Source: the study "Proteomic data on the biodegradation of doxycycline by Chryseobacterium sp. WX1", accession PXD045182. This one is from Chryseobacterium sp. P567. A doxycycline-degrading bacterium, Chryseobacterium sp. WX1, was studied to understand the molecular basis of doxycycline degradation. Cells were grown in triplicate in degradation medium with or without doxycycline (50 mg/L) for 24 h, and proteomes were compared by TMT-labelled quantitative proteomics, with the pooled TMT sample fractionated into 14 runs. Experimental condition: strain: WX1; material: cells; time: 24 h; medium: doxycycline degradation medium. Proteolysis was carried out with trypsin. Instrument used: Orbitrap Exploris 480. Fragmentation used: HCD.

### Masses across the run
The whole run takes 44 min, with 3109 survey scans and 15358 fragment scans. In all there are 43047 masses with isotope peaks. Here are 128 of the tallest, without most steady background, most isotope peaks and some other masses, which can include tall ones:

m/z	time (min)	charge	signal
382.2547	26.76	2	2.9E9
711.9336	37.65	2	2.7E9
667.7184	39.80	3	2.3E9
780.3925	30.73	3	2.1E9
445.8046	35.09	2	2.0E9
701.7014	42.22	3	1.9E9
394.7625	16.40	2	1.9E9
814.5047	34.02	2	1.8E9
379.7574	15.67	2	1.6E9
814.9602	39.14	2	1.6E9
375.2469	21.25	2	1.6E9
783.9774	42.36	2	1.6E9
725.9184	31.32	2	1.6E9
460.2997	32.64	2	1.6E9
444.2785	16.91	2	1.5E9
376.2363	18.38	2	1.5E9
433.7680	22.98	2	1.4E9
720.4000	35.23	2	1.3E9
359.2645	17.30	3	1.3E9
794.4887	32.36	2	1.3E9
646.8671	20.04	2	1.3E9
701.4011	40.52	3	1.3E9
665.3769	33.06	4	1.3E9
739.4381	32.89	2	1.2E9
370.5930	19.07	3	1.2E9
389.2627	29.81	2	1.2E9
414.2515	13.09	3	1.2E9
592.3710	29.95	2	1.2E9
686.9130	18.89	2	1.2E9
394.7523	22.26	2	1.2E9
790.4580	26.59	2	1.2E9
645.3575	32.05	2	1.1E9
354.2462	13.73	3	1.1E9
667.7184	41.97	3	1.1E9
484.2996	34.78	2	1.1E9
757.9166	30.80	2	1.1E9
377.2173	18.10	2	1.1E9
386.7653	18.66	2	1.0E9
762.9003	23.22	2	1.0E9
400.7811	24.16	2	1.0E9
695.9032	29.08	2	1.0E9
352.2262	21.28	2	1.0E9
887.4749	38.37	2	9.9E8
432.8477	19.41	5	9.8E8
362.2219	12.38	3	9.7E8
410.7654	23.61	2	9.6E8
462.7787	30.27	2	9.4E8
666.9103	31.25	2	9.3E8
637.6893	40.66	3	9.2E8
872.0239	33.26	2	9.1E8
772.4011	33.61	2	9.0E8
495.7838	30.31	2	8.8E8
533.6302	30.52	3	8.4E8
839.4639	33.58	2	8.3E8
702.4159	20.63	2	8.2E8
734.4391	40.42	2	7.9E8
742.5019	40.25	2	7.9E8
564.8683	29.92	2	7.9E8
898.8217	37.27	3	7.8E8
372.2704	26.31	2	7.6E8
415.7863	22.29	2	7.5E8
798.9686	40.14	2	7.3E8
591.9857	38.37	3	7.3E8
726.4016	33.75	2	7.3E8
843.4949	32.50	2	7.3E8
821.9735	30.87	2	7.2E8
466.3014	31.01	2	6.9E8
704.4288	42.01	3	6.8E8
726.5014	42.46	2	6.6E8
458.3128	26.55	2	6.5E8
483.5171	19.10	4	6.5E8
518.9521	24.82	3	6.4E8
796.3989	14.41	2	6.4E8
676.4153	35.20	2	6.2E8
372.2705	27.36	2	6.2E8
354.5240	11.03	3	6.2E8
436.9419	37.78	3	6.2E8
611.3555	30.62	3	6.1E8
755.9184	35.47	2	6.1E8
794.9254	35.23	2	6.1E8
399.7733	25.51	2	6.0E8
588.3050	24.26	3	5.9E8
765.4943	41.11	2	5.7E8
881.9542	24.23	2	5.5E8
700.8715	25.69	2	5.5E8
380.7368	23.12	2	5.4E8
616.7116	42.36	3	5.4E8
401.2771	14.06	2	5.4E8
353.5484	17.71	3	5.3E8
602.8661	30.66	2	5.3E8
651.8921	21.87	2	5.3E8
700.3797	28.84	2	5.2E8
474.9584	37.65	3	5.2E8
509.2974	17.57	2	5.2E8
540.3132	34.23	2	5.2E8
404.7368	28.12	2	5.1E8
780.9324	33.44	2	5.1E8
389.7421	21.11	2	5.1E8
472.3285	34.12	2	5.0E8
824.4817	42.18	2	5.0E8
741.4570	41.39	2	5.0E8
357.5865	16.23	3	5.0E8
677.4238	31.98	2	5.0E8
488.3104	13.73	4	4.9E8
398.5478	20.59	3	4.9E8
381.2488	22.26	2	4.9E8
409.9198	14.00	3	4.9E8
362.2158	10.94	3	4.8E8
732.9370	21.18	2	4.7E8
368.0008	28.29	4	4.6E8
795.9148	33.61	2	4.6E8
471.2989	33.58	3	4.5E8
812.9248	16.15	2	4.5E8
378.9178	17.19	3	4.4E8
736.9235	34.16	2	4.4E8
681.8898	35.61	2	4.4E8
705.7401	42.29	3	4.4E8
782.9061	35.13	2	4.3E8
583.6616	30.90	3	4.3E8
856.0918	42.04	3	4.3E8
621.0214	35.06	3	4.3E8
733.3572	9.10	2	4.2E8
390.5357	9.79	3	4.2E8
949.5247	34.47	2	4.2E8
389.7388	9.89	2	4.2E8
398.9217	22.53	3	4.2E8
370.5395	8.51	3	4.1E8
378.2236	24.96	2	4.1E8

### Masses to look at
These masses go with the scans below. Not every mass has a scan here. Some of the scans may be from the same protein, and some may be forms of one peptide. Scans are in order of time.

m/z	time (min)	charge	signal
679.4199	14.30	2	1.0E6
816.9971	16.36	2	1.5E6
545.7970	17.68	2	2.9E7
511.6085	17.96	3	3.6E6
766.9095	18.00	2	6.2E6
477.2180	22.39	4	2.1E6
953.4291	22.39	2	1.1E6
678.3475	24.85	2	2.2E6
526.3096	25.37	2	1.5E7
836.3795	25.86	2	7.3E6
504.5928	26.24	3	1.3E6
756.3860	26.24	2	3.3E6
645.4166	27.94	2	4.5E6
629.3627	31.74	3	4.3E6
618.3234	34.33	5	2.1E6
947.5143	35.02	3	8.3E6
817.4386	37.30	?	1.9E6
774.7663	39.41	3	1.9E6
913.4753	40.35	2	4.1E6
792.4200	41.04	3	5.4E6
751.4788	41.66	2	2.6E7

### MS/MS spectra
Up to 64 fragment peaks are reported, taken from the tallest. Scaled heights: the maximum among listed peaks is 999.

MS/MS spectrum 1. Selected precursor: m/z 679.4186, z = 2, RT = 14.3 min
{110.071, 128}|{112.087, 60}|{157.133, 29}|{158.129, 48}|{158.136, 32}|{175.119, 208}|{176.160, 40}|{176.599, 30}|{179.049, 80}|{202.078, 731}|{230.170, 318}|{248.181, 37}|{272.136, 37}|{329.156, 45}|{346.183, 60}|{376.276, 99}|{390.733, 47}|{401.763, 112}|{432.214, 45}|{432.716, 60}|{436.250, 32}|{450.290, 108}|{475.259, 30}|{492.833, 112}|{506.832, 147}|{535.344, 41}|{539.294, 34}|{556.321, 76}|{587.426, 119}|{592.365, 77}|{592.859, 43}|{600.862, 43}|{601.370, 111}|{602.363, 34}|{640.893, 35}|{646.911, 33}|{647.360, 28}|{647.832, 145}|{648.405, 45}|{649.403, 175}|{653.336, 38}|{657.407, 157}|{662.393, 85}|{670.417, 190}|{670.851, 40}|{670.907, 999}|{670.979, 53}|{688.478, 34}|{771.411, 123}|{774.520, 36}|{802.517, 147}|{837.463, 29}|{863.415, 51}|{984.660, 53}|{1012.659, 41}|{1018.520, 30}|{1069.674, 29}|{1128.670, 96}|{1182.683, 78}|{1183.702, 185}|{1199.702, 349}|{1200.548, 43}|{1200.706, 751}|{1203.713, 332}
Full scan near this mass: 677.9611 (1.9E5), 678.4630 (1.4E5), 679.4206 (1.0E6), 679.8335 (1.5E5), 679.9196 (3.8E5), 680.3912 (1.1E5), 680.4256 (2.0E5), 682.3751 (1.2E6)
Possible peptides:
  [+229.1629]-K[+229.1629]TNPIGNR	0.99
Source protein: Small ribosomal subunit protein uS3 (rpsC, A0A1Z3W7F5, Chryseobacterium indologenes)
Interpreted peaks:
112.087 → immonium R-NH3
175.119 → y1
230.170 → intact tag
272.136 → y2-NH3
329.156 → y3-NH3
346.183 → y3
450.290 → b4^2+
506.832 → b5^2+
535.344 → b6^2+
539.294 → y5-NH3
556.321 → y5
587.426 → b1
592.365 → b7^2+
653.336 → y6-NH3
670.417 → precursor-H2O^2+
670.907 → precursor-NH3^2+
688.478 → b2
771.411 → y7
774.520 → a3
802.517 → b3
984.660 → a5
1012.659 → b5
1069.674 → b6

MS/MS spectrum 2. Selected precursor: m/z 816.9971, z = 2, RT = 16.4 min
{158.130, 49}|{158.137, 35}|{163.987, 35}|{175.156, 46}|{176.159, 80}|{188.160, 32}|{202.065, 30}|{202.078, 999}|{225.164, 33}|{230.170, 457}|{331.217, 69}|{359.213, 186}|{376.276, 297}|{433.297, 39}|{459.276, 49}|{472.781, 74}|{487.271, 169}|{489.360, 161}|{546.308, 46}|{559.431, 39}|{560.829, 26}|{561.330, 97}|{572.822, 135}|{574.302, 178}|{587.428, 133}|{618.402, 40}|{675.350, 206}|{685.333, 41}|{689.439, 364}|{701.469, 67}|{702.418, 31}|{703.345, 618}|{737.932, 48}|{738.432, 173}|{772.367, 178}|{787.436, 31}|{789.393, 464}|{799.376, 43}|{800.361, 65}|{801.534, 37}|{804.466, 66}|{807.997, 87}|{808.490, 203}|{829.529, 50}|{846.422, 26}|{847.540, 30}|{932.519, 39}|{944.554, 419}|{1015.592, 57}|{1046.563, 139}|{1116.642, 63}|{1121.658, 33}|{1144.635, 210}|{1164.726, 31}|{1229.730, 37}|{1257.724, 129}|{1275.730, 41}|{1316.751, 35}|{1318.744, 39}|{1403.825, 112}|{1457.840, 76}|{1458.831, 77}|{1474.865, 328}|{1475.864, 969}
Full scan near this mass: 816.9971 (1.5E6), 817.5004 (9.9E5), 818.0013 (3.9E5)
Possible peptides:
  [+229.1629]-K[+229.1629]NQDAEIK[+229.1629]	0.99
Source protein: Probable ATP-binding protein YbiT (EU348_05600, A0A411DJZ8, Chryseobacterium indologenes)
Interpreted peaks:
230.170 → intact tag
376.276 → y1
472.781 → b4^2+
489.360 → y2
559.431 → a1
572.822 → b6^2+
587.428 → b1
618.402 → y3
689.439 → y4
701.469 → b2
787.436 → y5-NH3
801.534 → a3
804.466 → y5
807.997 → precursor-H2O^2+
808.490 → precursor-NH3^2+
829.529 → b3
932.519 → y6
944.554 → b4
1015.592 → b5
1046.563 → y7
1116.642 → a6
1144.635 → b6
1229.730 → a7
1257.724 → b7

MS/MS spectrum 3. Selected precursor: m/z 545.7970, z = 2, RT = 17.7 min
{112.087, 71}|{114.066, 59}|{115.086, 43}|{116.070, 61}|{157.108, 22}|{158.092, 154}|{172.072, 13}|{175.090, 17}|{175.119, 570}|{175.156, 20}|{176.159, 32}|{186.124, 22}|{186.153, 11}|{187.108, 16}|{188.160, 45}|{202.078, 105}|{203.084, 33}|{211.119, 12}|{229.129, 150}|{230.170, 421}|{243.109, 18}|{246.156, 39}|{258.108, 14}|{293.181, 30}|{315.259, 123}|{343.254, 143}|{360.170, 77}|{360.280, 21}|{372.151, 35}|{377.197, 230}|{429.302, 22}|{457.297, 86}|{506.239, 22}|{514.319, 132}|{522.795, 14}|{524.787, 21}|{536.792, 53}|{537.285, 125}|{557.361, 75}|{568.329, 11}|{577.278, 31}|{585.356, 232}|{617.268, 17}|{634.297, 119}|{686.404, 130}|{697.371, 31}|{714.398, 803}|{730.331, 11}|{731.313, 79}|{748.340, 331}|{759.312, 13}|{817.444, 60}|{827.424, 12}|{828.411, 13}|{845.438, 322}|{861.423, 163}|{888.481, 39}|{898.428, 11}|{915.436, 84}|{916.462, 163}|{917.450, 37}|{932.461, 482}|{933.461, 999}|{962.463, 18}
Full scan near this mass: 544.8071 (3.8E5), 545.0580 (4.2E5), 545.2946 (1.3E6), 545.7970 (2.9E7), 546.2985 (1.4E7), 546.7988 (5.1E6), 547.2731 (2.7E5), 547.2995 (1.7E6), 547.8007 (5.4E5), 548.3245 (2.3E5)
Possible peptides:
  [+229.1629]-LNGAEMAR	0.99
Source protein: Small ribosomal subunit protein uS3 (rpsC, A0A1Z3W7F5, Chryseobacterium indologenes)
Interpreted peaks:
112.087 → immonium R-NH3
157.108 → y1-H2O
158.092 → y1-NH3
172.072 → internal-NG
175.090 → internal-MA-CO
175.119 → y1
203.084 → internal-MA
229.129 → y2-NH3
230.170 → intact tag
243.109 → internal-NGA
246.156 → y2
258.108 → internal-GAE
315.259 → a1
343.254 → b1
360.170 → y3-NH3
372.151 → internal-NGAE
377.197 → y3
429.302 → a2
457.297 → b2
506.239 → y4
514.319 → b3
536.792 → precursor-H2O^2+
537.285 → precursor-NH3^2+
557.361 → a4
568.329 → b4-NH3
577.278 → y5
585.356 → b4
617.268 → y6-NH3
634.297 → y6
686.404 → a5
697.371 → b5-NH3
714.398 → b5
730.331 → y7-H2O
731.313 → y7-NH3
748.340 → y7
817.444 → a6
827.424 → b6-H2O
828.411 → b6-NH3
845.438 → b6

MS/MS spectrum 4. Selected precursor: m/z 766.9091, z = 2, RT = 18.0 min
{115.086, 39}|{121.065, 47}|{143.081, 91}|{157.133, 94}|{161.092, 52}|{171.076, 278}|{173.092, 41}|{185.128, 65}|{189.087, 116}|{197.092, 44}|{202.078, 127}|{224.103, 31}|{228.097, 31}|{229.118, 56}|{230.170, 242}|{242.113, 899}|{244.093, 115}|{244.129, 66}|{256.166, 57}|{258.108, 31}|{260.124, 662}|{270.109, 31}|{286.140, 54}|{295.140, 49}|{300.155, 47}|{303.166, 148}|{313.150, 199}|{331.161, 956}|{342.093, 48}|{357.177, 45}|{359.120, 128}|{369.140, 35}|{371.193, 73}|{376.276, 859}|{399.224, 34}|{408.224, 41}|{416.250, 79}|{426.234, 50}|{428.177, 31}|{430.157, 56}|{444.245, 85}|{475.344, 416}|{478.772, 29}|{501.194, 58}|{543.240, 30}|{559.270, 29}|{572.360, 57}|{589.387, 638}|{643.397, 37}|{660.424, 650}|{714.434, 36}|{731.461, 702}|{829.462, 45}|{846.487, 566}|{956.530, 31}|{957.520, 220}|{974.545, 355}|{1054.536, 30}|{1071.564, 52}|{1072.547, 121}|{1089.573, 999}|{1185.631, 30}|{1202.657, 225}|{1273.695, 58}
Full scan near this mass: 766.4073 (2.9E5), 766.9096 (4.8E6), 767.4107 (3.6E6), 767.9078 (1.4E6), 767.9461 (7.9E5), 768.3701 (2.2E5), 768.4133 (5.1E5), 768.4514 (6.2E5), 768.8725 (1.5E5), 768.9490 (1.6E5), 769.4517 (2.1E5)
Possible peptides:
  STAAIDQDAANVK[+229.1629]	0.99
Source protein: S9 family peptidase (EU348_13910, A0A411DPE0, Chryseobacterium indologenes)
Interpreted peaks:
115.086 → internal-AA-CO
143.081 → internal-AA
157.133 → internal-AI-CO
161.092 → a2
171.076 → b2-H2O
173.092 → internal-TA
185.128 → internal-AI
189.087 → b2
229.118 → internal-ID
230.170 → intact tag
242.113 → b3-H2O
244.093 → internal-DQ
244.129 → internal-TAA
256.166 → internal-AAI
258.108 → internal-DAA
260.124 → b3
300.155 → internal-AID
303.166 → a4
313.150 → b4-H2O
331.161 → b4
357.177 → internal-IDQ
359.120 → internal-DQD
371.193 → internal-AAID
376.276 → y1
416.250 → a5
426.234 → b5-H2O
430.157 → internal-DQDA
444.245 → b5
475.344 → y2
478.772 → y7-H2O^2+
559.270 → b6
572.360 → y3-NH3
589.387 → y3
643.397 → y4-NH3
660.424 → y4
714.434 → y5-NH3
731.461 → y5
829.462 → y6-NH3
846.487 → y6
956.530 → y7-H2O
957.520 → y7-NH3
974.545 → y7
1071.564 → y8-H2O
1072.547 → y8-NH3
1089.573 → y8
1185.631 → y9-NH3
1202.657 → y9
1273.695 → y10

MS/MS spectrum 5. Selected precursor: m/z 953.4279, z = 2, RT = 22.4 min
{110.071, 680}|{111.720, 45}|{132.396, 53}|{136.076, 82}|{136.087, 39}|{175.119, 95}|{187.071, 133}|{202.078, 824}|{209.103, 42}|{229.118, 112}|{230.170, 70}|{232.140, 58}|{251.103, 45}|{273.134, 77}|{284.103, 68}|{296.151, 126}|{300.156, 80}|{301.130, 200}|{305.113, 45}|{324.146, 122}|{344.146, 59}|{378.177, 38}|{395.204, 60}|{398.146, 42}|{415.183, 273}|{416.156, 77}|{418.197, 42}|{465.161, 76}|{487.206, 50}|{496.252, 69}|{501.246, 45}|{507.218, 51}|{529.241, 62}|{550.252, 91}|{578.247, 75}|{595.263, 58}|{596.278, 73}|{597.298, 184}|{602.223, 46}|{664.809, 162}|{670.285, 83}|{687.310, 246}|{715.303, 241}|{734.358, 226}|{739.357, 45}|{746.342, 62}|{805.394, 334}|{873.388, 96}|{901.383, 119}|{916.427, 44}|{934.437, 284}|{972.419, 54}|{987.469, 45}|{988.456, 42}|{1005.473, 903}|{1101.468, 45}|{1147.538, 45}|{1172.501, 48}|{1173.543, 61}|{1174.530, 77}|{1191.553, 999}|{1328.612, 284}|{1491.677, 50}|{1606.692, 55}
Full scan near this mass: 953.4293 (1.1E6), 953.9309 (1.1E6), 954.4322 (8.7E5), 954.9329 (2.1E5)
Possible peptides:
  ADIDYHWAEAHTTYGR	0.99
Source protein: Small ribosomal subunit protein uS3 (rpsC, A0A1Z3W7F5, Chryseobacterium indologenes)
Interpreted peaks:
110.071 → immonium H
136.076 → immonium Y
175.119 → y1
187.071 → b2
209.103 → internal-AH
229.118 → internal-DI
232.140 → y2
273.134 → internal-YH-CO
296.151 → internal-HW-CO
300.156 → b3
301.130 → internal-YH
324.146 → internal-HW
344.146 → internal-DID
378.177 → y3-NH3
395.204 → y3
415.183 → b4
416.156 → internal-DYH
487.206 → internal-YHW
496.252 → y4
529.241 → internal-IDYH
550.252 → a5
578.247 → b5
596.278 → y10^2+
597.298 → y5
664.809 → y11^2+
687.310 → a6
715.303 → b6
734.358 → y6
746.342 → y12^2+
805.394 → y7
873.388 → a7
901.383 → b7
916.427 → y8-H2O
934.437 → y8
972.419 → b8
987.469 → y9-H2O
988.456 → y9-NH3
1005.473 → y9
1101.468 → b9
1172.501 → b10
1173.543 → y10-H2O
1174.530 → y10-NH3
1191.553 → y10
1328.612 → y11
1491.677 → y12
1606.692 → y13

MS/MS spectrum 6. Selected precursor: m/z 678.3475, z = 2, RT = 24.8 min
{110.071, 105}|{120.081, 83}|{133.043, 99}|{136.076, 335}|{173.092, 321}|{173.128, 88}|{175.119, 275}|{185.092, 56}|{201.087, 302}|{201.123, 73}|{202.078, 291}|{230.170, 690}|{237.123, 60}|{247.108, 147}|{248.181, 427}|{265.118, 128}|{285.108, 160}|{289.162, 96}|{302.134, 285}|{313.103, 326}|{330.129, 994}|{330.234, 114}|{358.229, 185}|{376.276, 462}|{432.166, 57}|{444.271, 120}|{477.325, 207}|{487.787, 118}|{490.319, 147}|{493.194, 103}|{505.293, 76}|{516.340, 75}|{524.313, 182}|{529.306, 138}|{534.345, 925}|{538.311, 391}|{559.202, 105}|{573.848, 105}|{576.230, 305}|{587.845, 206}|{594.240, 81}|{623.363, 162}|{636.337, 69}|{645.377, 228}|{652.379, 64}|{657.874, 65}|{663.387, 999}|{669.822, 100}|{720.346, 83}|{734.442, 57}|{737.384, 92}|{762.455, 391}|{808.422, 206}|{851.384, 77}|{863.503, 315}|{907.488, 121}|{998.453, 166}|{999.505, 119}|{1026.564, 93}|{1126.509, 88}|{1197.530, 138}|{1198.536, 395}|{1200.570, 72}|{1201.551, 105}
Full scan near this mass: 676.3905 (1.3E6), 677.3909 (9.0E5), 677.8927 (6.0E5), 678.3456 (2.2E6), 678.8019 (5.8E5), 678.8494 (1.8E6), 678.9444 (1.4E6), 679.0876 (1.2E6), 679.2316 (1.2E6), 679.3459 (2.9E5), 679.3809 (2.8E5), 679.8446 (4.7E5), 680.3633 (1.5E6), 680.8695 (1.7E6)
Possible peptides:
  [+229.1629]-QFMTAVC[+57.0215]NR	0.90
Source protein: Probable ATP-binding protein YbiT (EU348_05600, A0A411DJZ8, Chryseobacterium indologenes)
Interpreted peaks:
120.081 → immonium F
133.043 → immonium C(cam)
175.119 → y1
230.170 → intact tag
289.162 → y2
330.234 → a1
358.229 → b1
432.166 → y3-NH3
505.293 → b2
636.337 → b3
669.822 → precursor-NH3^2+
720.346 → y6
737.384 → b4
808.422 → b5
851.384 → y7
907.488 → b6
998.453 → y8

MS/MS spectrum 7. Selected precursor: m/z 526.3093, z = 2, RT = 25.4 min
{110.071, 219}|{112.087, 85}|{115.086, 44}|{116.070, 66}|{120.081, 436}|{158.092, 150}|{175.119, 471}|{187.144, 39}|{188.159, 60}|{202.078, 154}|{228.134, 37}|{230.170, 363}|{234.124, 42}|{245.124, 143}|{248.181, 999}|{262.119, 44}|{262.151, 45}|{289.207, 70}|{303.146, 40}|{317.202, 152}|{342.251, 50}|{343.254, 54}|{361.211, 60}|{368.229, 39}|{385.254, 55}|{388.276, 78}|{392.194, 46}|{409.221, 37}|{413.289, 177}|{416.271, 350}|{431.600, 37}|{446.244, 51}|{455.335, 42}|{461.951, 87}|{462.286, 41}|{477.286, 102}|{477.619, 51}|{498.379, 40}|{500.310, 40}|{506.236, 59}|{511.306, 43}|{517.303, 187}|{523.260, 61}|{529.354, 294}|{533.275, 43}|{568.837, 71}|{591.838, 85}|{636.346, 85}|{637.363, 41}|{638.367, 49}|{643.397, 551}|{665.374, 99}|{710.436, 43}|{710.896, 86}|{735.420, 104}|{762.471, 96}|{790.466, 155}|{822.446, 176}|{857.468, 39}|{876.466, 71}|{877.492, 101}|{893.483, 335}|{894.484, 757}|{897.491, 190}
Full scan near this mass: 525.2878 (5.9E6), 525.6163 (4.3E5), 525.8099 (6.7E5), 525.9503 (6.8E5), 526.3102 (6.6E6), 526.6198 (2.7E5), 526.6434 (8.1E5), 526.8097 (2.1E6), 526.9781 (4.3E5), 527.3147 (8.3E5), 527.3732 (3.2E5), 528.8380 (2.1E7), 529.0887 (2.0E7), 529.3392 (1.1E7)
Possible peptides:
  [+229.1629]-SVINFSR	0.99
Source protein: Acyl-CoA reductase (EU348_21285, A0A411DTC6, Chryseobacterium indologenes)
Interpreted peaks:
112.087 → immonium R-NH3
120.081 → immonium F
158.092 → y1-NH3
175.119 → y1
228.134 → internal-IN
230.170 → intact tag
234.124 → internal-NF-CO
245.124 → y2-NH3
262.119 → internal-NF
262.151 → y2
289.207 → a1
317.202 → b1
388.276 → a2
392.194 → y3-NH3
409.221 → y3
416.271 → b2
506.236 → y4-NH3
517.303 → precursor-H2O^2+
523.260 → y4
529.354 → b3
636.346 → y5
643.397 → b4
735.420 → y6
762.471 → a5
790.466 → b5
877.492 → b6

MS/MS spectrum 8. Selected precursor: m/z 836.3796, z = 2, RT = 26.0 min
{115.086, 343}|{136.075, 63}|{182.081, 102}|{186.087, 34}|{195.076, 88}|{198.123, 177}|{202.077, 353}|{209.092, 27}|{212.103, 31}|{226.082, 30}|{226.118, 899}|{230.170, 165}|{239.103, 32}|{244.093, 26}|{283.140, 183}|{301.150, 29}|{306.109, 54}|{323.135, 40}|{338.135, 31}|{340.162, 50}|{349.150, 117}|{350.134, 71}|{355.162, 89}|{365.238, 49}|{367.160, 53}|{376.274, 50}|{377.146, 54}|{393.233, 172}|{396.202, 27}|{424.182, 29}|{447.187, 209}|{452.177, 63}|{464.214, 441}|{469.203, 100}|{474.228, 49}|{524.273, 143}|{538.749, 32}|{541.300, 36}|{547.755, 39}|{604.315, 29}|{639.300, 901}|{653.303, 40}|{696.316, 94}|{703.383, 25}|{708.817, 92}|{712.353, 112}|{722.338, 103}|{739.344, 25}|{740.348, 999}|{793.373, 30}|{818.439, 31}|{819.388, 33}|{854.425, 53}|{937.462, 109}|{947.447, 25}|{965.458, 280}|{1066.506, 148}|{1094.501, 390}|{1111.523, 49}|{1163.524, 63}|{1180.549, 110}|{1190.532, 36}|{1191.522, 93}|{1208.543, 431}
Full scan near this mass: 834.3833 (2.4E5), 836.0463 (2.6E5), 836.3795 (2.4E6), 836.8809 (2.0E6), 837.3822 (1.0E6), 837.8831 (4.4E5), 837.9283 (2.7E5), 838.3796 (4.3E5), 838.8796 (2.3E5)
Possible peptides:
  [+229.1629]-YMDTPQENPQGY	0.99
Source protein: S9 family peptidase (EU348_13910, A0A411DPE0, Chryseobacterium indologenes)
Interpreted peaks:
136.075 → immonium Y
182.081 → y1
186.087 → internal-QG
198.123 → internal-PQ-CO
212.103 → internal-NP
226.082 → internal-EN-H2O
226.118 → internal-PQ
230.170 → intact tag
239.103 → y2
244.093 → internal-EN
283.140 → internal-PQG
340.162 → internal-NPQ
349.150 → y3-H2O
350.134 → y3-NH3
355.162 → internal-PQE
365.238 → a1
367.160 → y3
393.233 → b1
447.187 → y4-NH3
464.214 → y4
469.203 → internal-PQEN
524.273 → b2
639.300 → b3
712.353 → a4
722.338 → b4-H2O
740.348 → b4
819.388 → b5-H2O
937.462 → a6
947.447 → b6-H2O
965.458 → b6
1066.506 → a7
1094.501 → b7
1180.549 → a8
1190.532 → b8-H2O
1191.522 → b8-NH3
1208.543 → b8

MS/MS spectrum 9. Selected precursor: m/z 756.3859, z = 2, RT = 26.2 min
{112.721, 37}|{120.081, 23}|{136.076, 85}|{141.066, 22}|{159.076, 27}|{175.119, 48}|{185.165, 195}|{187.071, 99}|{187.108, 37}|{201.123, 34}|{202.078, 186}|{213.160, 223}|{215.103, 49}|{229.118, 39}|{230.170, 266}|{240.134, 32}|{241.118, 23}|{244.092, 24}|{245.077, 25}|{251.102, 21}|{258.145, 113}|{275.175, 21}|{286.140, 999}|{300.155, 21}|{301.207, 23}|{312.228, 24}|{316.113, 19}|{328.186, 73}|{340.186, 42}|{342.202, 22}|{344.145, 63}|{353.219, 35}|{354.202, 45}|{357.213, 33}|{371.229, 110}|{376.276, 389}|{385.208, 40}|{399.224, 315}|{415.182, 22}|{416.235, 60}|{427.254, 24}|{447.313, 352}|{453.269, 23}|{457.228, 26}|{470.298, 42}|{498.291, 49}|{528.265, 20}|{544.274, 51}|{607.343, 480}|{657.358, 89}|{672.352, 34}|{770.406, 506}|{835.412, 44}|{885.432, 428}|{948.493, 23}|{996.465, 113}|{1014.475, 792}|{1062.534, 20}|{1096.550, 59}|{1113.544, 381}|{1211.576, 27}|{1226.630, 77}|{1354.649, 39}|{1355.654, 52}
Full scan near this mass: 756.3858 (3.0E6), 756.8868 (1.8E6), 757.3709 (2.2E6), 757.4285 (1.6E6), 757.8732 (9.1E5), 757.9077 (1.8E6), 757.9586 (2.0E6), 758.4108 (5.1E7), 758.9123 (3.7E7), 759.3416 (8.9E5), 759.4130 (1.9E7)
Possible peptides:
  ADVLVEDYC[+57.0215]AK[+229.1629]	0.99
Source protein: Glycine--tRNA ligase (glyQS, A0A411DRF4, Chryseobacterium indologenes)
Interpreted peaks:
136.076 → immonium Y
159.076 → a2
185.165 → internal-VL-CO
187.071 → b2
187.108 → internal-DV-CO
201.123 → internal-VE-CO
213.160 → internal-VL
215.103 → internal-DV
229.118 → internal-VE
230.170 → intact tag
245.077 → internal-ED
258.145 → a3
286.140 → b3
312.228 → internal-VLV
328.186 → internal-DVL
342.202 → internal-LVE
344.145 → internal-VED
371.229 → a4
376.276 → y1
399.224 → b4
427.254 → internal-DVLV
447.313 → y2
457.228 → internal-LVED
470.298 → a5
498.291 → b5
607.343 → y3
770.406 → y4
885.432 → y5
996.465 → y6-H2O
1014.475 → y6
1113.544 → y7
1226.630 → y8

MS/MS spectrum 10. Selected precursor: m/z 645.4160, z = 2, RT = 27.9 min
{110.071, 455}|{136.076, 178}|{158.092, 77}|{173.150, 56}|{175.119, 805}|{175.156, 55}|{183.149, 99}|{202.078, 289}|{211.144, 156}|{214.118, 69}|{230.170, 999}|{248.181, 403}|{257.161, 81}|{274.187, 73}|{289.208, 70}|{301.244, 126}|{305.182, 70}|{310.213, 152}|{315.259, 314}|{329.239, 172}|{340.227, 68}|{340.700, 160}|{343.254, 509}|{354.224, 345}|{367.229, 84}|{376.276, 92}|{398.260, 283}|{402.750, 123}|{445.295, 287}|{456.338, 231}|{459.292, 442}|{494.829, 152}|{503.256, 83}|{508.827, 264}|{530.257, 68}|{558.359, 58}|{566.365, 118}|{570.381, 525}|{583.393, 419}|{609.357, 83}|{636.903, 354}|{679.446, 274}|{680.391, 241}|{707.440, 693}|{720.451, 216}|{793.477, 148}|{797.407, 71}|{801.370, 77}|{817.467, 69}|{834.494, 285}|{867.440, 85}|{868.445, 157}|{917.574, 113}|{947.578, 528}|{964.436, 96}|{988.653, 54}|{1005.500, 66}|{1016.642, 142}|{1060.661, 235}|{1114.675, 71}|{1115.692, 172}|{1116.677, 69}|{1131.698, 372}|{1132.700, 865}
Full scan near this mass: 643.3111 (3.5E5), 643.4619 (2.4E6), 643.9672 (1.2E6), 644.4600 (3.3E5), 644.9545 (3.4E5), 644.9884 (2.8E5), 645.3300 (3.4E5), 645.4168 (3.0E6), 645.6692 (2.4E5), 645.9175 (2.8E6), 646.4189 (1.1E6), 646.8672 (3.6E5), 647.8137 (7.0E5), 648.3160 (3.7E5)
Possible peptides:
  [+229.1629]-LLNHPLVVR	0.98
Source protein: Pyrroline-5-carboxylate reductase (proC, A0A3G5YZG5, Chryseobacterium indologenes)
Interpreted peaks:
110.071 → immonium H
158.092 → y1-NH3
175.119 → y1
183.149 → internal-PL-CO
211.144 → internal-PL
230.170 → intact tag
257.161 → y2-NH3
274.187 → y2
310.213 → internal-PLV
315.259 → a1
343.254 → b1
354.224 → b4^2+
402.750 → b5^2+
456.338 → b2
459.292 → b6^2+
508.827 → b7^2+
558.359 → b8^2+
566.365 → y5-NH3
570.381 → b3
583.393 → y5
636.903 → precursor-NH3^2+
679.446 → a4
707.440 → b4
720.451 → y6
817.467 → y7-NH3
834.494 → y7
917.574 → b6
947.578 → y8
988.653 → a7
1016.642 → b7

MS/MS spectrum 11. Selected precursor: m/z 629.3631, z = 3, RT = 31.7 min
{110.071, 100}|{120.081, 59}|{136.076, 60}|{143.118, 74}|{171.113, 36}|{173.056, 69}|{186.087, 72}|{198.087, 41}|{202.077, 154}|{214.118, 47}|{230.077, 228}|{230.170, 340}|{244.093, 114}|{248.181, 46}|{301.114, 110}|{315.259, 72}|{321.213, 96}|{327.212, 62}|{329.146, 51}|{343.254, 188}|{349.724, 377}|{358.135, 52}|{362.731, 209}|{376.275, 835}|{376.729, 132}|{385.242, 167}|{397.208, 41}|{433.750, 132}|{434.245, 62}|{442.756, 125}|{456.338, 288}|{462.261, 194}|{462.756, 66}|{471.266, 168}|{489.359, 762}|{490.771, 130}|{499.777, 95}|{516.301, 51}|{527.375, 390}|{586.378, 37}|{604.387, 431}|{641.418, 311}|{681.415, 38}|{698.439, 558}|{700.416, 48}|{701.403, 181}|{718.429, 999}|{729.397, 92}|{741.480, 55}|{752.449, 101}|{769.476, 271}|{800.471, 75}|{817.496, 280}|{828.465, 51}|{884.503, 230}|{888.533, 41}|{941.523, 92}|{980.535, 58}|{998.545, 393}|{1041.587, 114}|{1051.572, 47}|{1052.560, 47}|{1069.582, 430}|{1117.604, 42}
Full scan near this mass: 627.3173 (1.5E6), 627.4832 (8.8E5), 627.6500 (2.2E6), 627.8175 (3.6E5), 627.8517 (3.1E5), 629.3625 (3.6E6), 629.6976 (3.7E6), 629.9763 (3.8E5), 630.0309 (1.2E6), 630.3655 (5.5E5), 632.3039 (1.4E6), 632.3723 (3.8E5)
Possible peptides:
  [+229.1629]-ILANGADGGAVNDLK[+229.1629]	0.99
Source protein: Catalase (EU348_10760, A0A411DMR4, Chryseobacterium indologenes)
Interpreted peaks:
143.118 → internal-AV-CO
171.113 → internal-AV
173.056 → internal-DG
186.087 → internal-AN
214.118 → internal-VN
230.077 → internal-ND
230.170 → intact tag
244.093 → internal-GAD
301.114 → internal-GADG
315.259 → a1
329.146 → internal-VND
343.254 → b1
358.135 → internal-NGAD
376.275 → y1
456.338 → b2
489.359 → y2
527.375 → b3
586.378 → y3-H2O
604.387 → y3
641.418 → b4
681.415 → b5-NH3
698.439 → b5
700.416 → y4-H2O
701.403 → y4-NH3
718.429 → y4
741.480 → a6
752.449 → b6-NH3
769.476 → b6
800.471 → y5-NH3
817.496 → y5
884.503 → b7
888.533 → y6
941.523 → b8
980.535 → b9-H2O
998.545 → b9
1041.587 → a10
1051.572 → b10-H2O
1052.560 → b10-NH3
1069.582 → b10
1117.604 → y9

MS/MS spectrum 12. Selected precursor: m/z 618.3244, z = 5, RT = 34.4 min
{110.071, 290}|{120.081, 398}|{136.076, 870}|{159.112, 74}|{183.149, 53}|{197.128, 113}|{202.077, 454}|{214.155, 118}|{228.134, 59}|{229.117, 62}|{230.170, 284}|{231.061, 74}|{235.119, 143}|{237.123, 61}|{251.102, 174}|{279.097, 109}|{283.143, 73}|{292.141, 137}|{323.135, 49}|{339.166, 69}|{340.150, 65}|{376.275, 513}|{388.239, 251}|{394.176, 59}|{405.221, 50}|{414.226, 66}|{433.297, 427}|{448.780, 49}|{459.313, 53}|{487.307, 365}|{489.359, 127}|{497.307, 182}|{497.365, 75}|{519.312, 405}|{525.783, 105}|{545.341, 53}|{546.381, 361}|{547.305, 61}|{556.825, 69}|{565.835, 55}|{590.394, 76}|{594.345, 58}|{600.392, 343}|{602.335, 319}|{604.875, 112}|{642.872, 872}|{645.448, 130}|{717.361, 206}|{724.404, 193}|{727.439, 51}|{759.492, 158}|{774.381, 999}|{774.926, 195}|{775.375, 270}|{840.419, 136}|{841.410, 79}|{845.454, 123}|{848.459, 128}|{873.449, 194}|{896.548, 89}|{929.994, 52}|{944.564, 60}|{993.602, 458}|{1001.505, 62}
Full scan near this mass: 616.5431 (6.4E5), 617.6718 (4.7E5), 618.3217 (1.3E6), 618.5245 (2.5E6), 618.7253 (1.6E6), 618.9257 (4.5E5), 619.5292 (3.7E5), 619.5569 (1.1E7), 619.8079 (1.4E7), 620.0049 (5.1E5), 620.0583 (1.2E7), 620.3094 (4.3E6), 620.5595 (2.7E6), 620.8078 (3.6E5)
Possible peptides:
  [+229.1629]-SAVDN[+0.9840]GVQLDYFTYPGHPHNVIGK[+229.1629]	0.99
Source protein: S9 family peptidase (EU348_13910, A0A411DPE0, Chryseobacterium indologenes)
Interpreted peaks:
110.071 → immonium H
120.081 → immonium F
136.076 → immonium Y
228.134 → internal-VQ
229.117 → internal-LD
230.170 → intact tag
231.061 → internal-DN[+0.9840]
235.119 → internal-HP
251.102 → internal-DY-CO
279.097 → internal-DY
292.141 → internal-PGH
376.275 → y1
388.239 → b2
433.297 → y2
448.780 → y6^2+
459.313 → a3
487.307 → b3
497.307 → y7^2+
546.381 → y3
565.835 → y8^2+
594.345 → y9^2+
602.335 → b4
642.872 → y10^2+
645.448 → y4
717.361 → b5
724.404 → y11^2+
759.492 → y5
774.381 → b6
774.926 → y12^2+
845.454 → a7
848.459 → y13^2+
873.449 → b7
896.548 → y6
929.994 → y14^2+
993.602 → y7
1001.505 → b8

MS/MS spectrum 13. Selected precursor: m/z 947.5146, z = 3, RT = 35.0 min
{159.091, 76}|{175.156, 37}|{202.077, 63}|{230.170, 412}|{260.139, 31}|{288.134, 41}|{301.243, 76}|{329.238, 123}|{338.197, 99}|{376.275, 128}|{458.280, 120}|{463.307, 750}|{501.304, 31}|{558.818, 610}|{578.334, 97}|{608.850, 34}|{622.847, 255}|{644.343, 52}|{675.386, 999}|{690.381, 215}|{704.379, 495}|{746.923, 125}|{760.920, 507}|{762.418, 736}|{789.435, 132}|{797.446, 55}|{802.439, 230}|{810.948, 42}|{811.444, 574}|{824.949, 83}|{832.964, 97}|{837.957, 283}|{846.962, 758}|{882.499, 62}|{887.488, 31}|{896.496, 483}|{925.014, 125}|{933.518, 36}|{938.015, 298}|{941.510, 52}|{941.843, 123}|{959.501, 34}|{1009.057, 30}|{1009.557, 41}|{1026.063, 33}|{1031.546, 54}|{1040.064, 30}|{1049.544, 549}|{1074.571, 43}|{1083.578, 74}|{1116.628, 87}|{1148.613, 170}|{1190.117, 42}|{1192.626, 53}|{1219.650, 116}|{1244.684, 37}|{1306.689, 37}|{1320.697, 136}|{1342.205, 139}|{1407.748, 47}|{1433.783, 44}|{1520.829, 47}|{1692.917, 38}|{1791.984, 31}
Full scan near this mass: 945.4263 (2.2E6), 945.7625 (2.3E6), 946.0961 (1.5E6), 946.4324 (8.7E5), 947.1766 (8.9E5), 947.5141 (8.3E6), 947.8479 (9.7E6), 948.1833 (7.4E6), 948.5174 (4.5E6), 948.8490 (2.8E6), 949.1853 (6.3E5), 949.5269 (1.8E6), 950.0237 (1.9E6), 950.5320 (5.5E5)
Possible peptides:
  [+229.1629]-VEGEK[+229.1629]DQYLTAVTWSPDSK[+229.1629]	0.99
Source protein: S9 family peptidase (EU348_13910, A0A411DPE0, Chryseobacterium indologenes)
Interpreted peaks:
159.091 → immonium W
230.170 → intact tag
260.139 → internal-TW-CO
288.134 → internal-TW
301.243 → a1
329.238 → b1
338.197 → y4^2+
376.275 → y1
458.280 → b2
463.307 → y2
501.304 → b5^2+
558.818 → b6^2+
578.334 → y3
622.847 → b7^2+
644.343 → b4
675.386 → y4
704.379 → b8^2+
760.920 → b9^2+
762.418 → y5
802.439 → b10-H2O^2+
811.444 → b10^2+
837.957 → b11-H2O^2+
846.962 → b11^2+
887.488 → b12-H2O^2+
896.496 → b12^2+
938.015 → b13-H2O^2+
941.510 → precursor-H2O^3+
941.843 → precursor-NH3^3+
1040.064 → b14^2+
1049.544 → y7
1074.571 → b15-H2O^2+
1083.578 → b15^2+
1116.628 → b6
1148.613 → y8
1219.650 → y9
1244.684 → b7
1320.697 → y10
1407.748 → b8
1433.783 → y11
1520.829 → b9
1692.917 → b11
1791.984 → b12

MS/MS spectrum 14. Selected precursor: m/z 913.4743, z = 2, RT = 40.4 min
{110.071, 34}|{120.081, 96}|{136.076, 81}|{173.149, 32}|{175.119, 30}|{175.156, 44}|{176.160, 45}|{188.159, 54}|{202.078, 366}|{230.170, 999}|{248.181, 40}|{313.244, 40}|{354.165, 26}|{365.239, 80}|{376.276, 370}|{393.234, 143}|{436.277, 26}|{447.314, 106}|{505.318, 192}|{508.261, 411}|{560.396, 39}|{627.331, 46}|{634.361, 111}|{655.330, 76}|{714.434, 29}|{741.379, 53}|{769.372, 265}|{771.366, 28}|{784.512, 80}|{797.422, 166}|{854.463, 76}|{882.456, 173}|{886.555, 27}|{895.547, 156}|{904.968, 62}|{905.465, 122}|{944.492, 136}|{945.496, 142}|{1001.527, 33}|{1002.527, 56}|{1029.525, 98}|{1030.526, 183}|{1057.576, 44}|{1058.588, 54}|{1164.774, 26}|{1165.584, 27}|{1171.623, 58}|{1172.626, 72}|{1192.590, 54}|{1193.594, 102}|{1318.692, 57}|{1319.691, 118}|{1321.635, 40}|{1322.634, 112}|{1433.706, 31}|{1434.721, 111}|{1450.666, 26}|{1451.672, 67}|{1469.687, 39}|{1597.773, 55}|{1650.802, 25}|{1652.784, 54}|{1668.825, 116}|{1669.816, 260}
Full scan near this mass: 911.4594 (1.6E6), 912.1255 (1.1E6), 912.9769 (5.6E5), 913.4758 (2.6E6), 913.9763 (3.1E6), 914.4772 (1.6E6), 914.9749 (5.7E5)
Possible peptides:
  [+229.1629]-YDFNLFYEEK[+229.1629]	0.99
Source protein: Glycine--tRNA ligase (glyQS, A0A411DRF4, Chryseobacterium indologenes)
Interpreted peaks:
120.081 → immonium F
136.076 → immonium Y
230.170 → intact tag
365.239 → a1
376.276 → y1
393.234 → b1
505.318 → y2
508.261 → b2
627.331 → a3
634.361 → y3
655.330 → b3
741.379 → a4
769.372 → b4
797.422 → y4
854.463 → a5
882.456 → b5
904.968 → precursor-NH3^2+
905.465 → precursor-NH3^2+ iso1
944.492 → y5
945.496 → y5 iso1
1001.527 → a6
1029.525 → b6
1057.576 → y6
1058.588 → y6 iso1
1171.623 → y7
1172.626 → y7 iso1
1192.590 → b7
1318.692 → y8
1321.635 → b8
1433.706 → y9
1450.666 → b9

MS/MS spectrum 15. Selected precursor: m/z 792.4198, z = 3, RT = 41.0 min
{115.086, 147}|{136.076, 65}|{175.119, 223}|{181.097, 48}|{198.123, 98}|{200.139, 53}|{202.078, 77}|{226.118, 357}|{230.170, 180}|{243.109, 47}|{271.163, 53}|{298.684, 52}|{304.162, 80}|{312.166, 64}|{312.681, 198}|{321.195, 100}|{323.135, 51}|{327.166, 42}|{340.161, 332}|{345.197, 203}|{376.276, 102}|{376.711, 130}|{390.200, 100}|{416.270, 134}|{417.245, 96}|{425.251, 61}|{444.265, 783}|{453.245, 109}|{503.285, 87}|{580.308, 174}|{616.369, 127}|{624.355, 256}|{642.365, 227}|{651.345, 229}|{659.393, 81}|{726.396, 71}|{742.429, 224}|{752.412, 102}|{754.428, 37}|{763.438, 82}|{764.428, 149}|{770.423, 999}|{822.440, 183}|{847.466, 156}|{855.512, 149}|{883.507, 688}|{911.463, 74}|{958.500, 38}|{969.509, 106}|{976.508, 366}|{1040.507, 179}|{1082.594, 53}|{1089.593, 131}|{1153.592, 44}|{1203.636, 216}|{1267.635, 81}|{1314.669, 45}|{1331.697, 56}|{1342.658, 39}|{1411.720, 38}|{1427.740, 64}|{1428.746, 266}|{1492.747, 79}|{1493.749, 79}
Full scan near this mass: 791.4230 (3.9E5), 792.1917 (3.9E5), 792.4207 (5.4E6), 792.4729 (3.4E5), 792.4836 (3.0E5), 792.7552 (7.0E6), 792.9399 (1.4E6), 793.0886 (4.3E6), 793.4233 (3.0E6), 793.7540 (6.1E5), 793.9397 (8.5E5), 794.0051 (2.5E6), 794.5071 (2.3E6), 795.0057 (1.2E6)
Possible peptides:
  [+229.1629]-DVPTQLPQNIEM[+15.9949]IAYLER	0.99
Source protein: Hydroxymethylbilane synthase (EG352_15815, A0AAD1DW48, Chryseobacterium indologenes)
Interpreted peaks:
136.076 → immonium Y
175.119 → y1
198.123 → internal-PQ-CO
226.118 → internal-PQ
230.170 → intact tag
243.109 → internal-QN
304.162 → y2
327.166 → internal-PTQ
340.161 → internal-PQN
345.197 → b1
416.270 → a2
417.245 → y3
444.265 → b2
453.245 → internal-LPQN
580.308 → y4
624.355 → b4-H2O
642.365 → b4
651.345 → y5
742.429 → a5
752.412 → b5-H2O
764.428 → y6
770.423 → b5
847.466 → y7-CH4SO
855.512 → a6
883.507 → b6
911.463 → y7
976.508 → y8-CH4SO
1040.507 → y8
1089.593 → y9-CH4SO
1153.592 → y9
1203.636 → y10-CH4SO
1267.635 → y10
1331.697 → y11-CH4SO
1428.746 → y12-CH4SO
1492.747 → y12
1493.749 → y12 iso1

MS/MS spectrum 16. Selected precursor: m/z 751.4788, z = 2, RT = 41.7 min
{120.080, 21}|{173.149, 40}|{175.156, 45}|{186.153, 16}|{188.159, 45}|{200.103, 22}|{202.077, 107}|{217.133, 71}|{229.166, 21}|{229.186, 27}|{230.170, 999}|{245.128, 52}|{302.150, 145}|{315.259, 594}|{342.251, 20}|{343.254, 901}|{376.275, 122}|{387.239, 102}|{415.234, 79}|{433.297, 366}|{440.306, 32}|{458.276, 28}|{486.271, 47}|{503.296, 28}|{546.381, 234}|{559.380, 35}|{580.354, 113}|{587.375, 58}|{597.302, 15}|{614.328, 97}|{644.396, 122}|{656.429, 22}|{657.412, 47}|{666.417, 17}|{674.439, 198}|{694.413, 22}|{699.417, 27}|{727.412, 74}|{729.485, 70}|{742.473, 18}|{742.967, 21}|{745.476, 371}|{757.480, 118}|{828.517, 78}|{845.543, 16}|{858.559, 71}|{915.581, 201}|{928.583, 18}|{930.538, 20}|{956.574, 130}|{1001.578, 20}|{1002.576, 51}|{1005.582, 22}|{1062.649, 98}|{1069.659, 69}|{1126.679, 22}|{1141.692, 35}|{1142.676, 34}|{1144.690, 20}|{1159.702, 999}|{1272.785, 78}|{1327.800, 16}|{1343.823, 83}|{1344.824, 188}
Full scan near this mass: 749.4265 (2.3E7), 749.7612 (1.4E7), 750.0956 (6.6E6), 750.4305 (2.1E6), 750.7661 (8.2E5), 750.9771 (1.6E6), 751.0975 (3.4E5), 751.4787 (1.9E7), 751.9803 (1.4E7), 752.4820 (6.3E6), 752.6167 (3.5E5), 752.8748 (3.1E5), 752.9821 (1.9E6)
Possible peptides:
  [+229.1629]-LPFGIAQIGK[+229.1629]	0.99
Source protein: Glycine--tRNA ligase (glyQS, A0A411DRF4, Chryseobacterium indologenes)
Interpreted peaks:
120.080 → immonium F
200.103 → internal-AQ
217.133 → internal-PF-CO
230.170 → intact tag
245.128 → internal-PF
302.150 → internal-PFG
315.259 → a1
343.254 → b1
376.275 → y1
415.234 → internal-PFGI
433.297 → y2
440.306 → b2
486.271 → internal-PFGIA
546.381 → y3
559.380 → a3
580.354 → y9^2+
587.375 → b3
614.328 → internal-PFGIAQ
644.396 → b4
656.429 → y4-H2O
657.412 → y4-NH3
674.439 → y4
729.485 → a5
742.473 → precursor-H2O^2+
742.967 → precursor-NH3^2+
745.476 → y5
757.480 → b5
828.517 → b6
858.559 → y6
915.581 → y7
928.583 → a7
956.574 → b7
1062.649 → y8
1069.659 → b8
1126.679 → b9
1142.676 → y9-NH3
1159.702 → y9

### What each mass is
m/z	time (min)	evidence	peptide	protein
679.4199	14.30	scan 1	[+229.1629]-K[+229.1629]TNPIGNR	rpsC
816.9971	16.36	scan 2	[+229.1629]-K[+229.1629]NQDAEIK[+229.1629]	Probable ATP-binding protein YbiT (A0A411DJZ8)
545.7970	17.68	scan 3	[+229.1629]-LNGAEMAR	rpsC
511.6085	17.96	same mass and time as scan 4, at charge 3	STAAIDQDAANVK[+229.1629]	S9 family peptidase (A0A411DPE0)
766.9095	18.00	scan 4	STAAIDQDAANVK[+229.1629]	S9 family peptidase (A0A411DPE0)
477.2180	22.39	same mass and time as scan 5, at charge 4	ADIDYHWAEAHTTYGR	rpsC
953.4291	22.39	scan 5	ADIDYHWAEAHTTYGR	rpsC
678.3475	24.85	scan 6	[+229.1629]-QFMTAVC[+57.0215]NR	Probable ATP-binding protein YbiT (A0A411DJZ8)
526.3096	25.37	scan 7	[+229.1629]-SVINFSR	Acyl-CoA reductase (A0A411DTC6)
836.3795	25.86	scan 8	[+229.1629]-YMDTPQENPQGY	S9 family peptidase (A0A411DPE0)
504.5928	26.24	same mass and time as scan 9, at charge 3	ADVLVEDYC[+57.0215]AK[+229.1629]	glyQS
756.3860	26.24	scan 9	ADVLVEDYC[+57.0215]AK[+229.1629]	glyQS
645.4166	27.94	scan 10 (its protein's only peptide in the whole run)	[+229.1629]-LLNHPLVVR	proC (rests on one peptide)
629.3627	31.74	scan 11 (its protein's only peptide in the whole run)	[+229.1629]-ILANGADGGAVNDLK[+229.1629]	Catalase (A0A411DMR4) (rests on one peptide)
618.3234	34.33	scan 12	[+229.1629]-SAVDN[+0.9840]GVQLDYFTYPGHPHNVIGK[+229.1629]	S9 family peptidase (A0A411DPE0)
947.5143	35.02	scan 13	[+229.1629]-VEGEK[+229.1629]DQYLTAVTWSPDSK[+229.1629]	S9 family peptidase (A0A411DPE0)
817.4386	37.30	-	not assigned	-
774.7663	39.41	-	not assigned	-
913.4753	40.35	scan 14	[+229.1629]-YDFNLFYEEK[+229.1629]	glyQS
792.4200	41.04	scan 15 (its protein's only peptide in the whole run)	[+229.1629]-DVPTQLPQNIEM[+15.9949]IAYLER	Hydroxymethylbilane synthase (A0AAD1DW48) (rests on one peptide)
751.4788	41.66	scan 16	[+229.1629]-LPFGIAQIGK[+229.1629]	glyQS

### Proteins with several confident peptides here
- Scans 1, 3 and 5: 3 peptides of Small ribosomal subunit protein uS3 (rpsC, A0A1Z3W7F5, Chryseobacterium indologenes). These scans cover residues 4-11, 156-163 and 179-194 of its 249 residues.
- Scans 2 and 6: 2 peptides of Probable ATP-binding protein YbiT (EU348_05600, A0A411DJZ8, Chryseobacterium indologenes). These scans cover residues 221-229 and 264-271 of its 642 residues.
- Scans 4, 8, 12 and 13: 4 peptides of S9 family peptidase (EU348_13910, A0A411DPE0, Chryseobacterium indologenes). These scans cover residues 126-138, 256-274, 621-632 and 670-693 of its 712 residues.
- Scans 9, 14 and 16: 3 peptides of Glycine--tRNA ligase (glyQS, A0A411DRF4, Chryseobacterium indologenes). These scans cover residues 102-112, 238-247 and 438-447 of its 513 residues.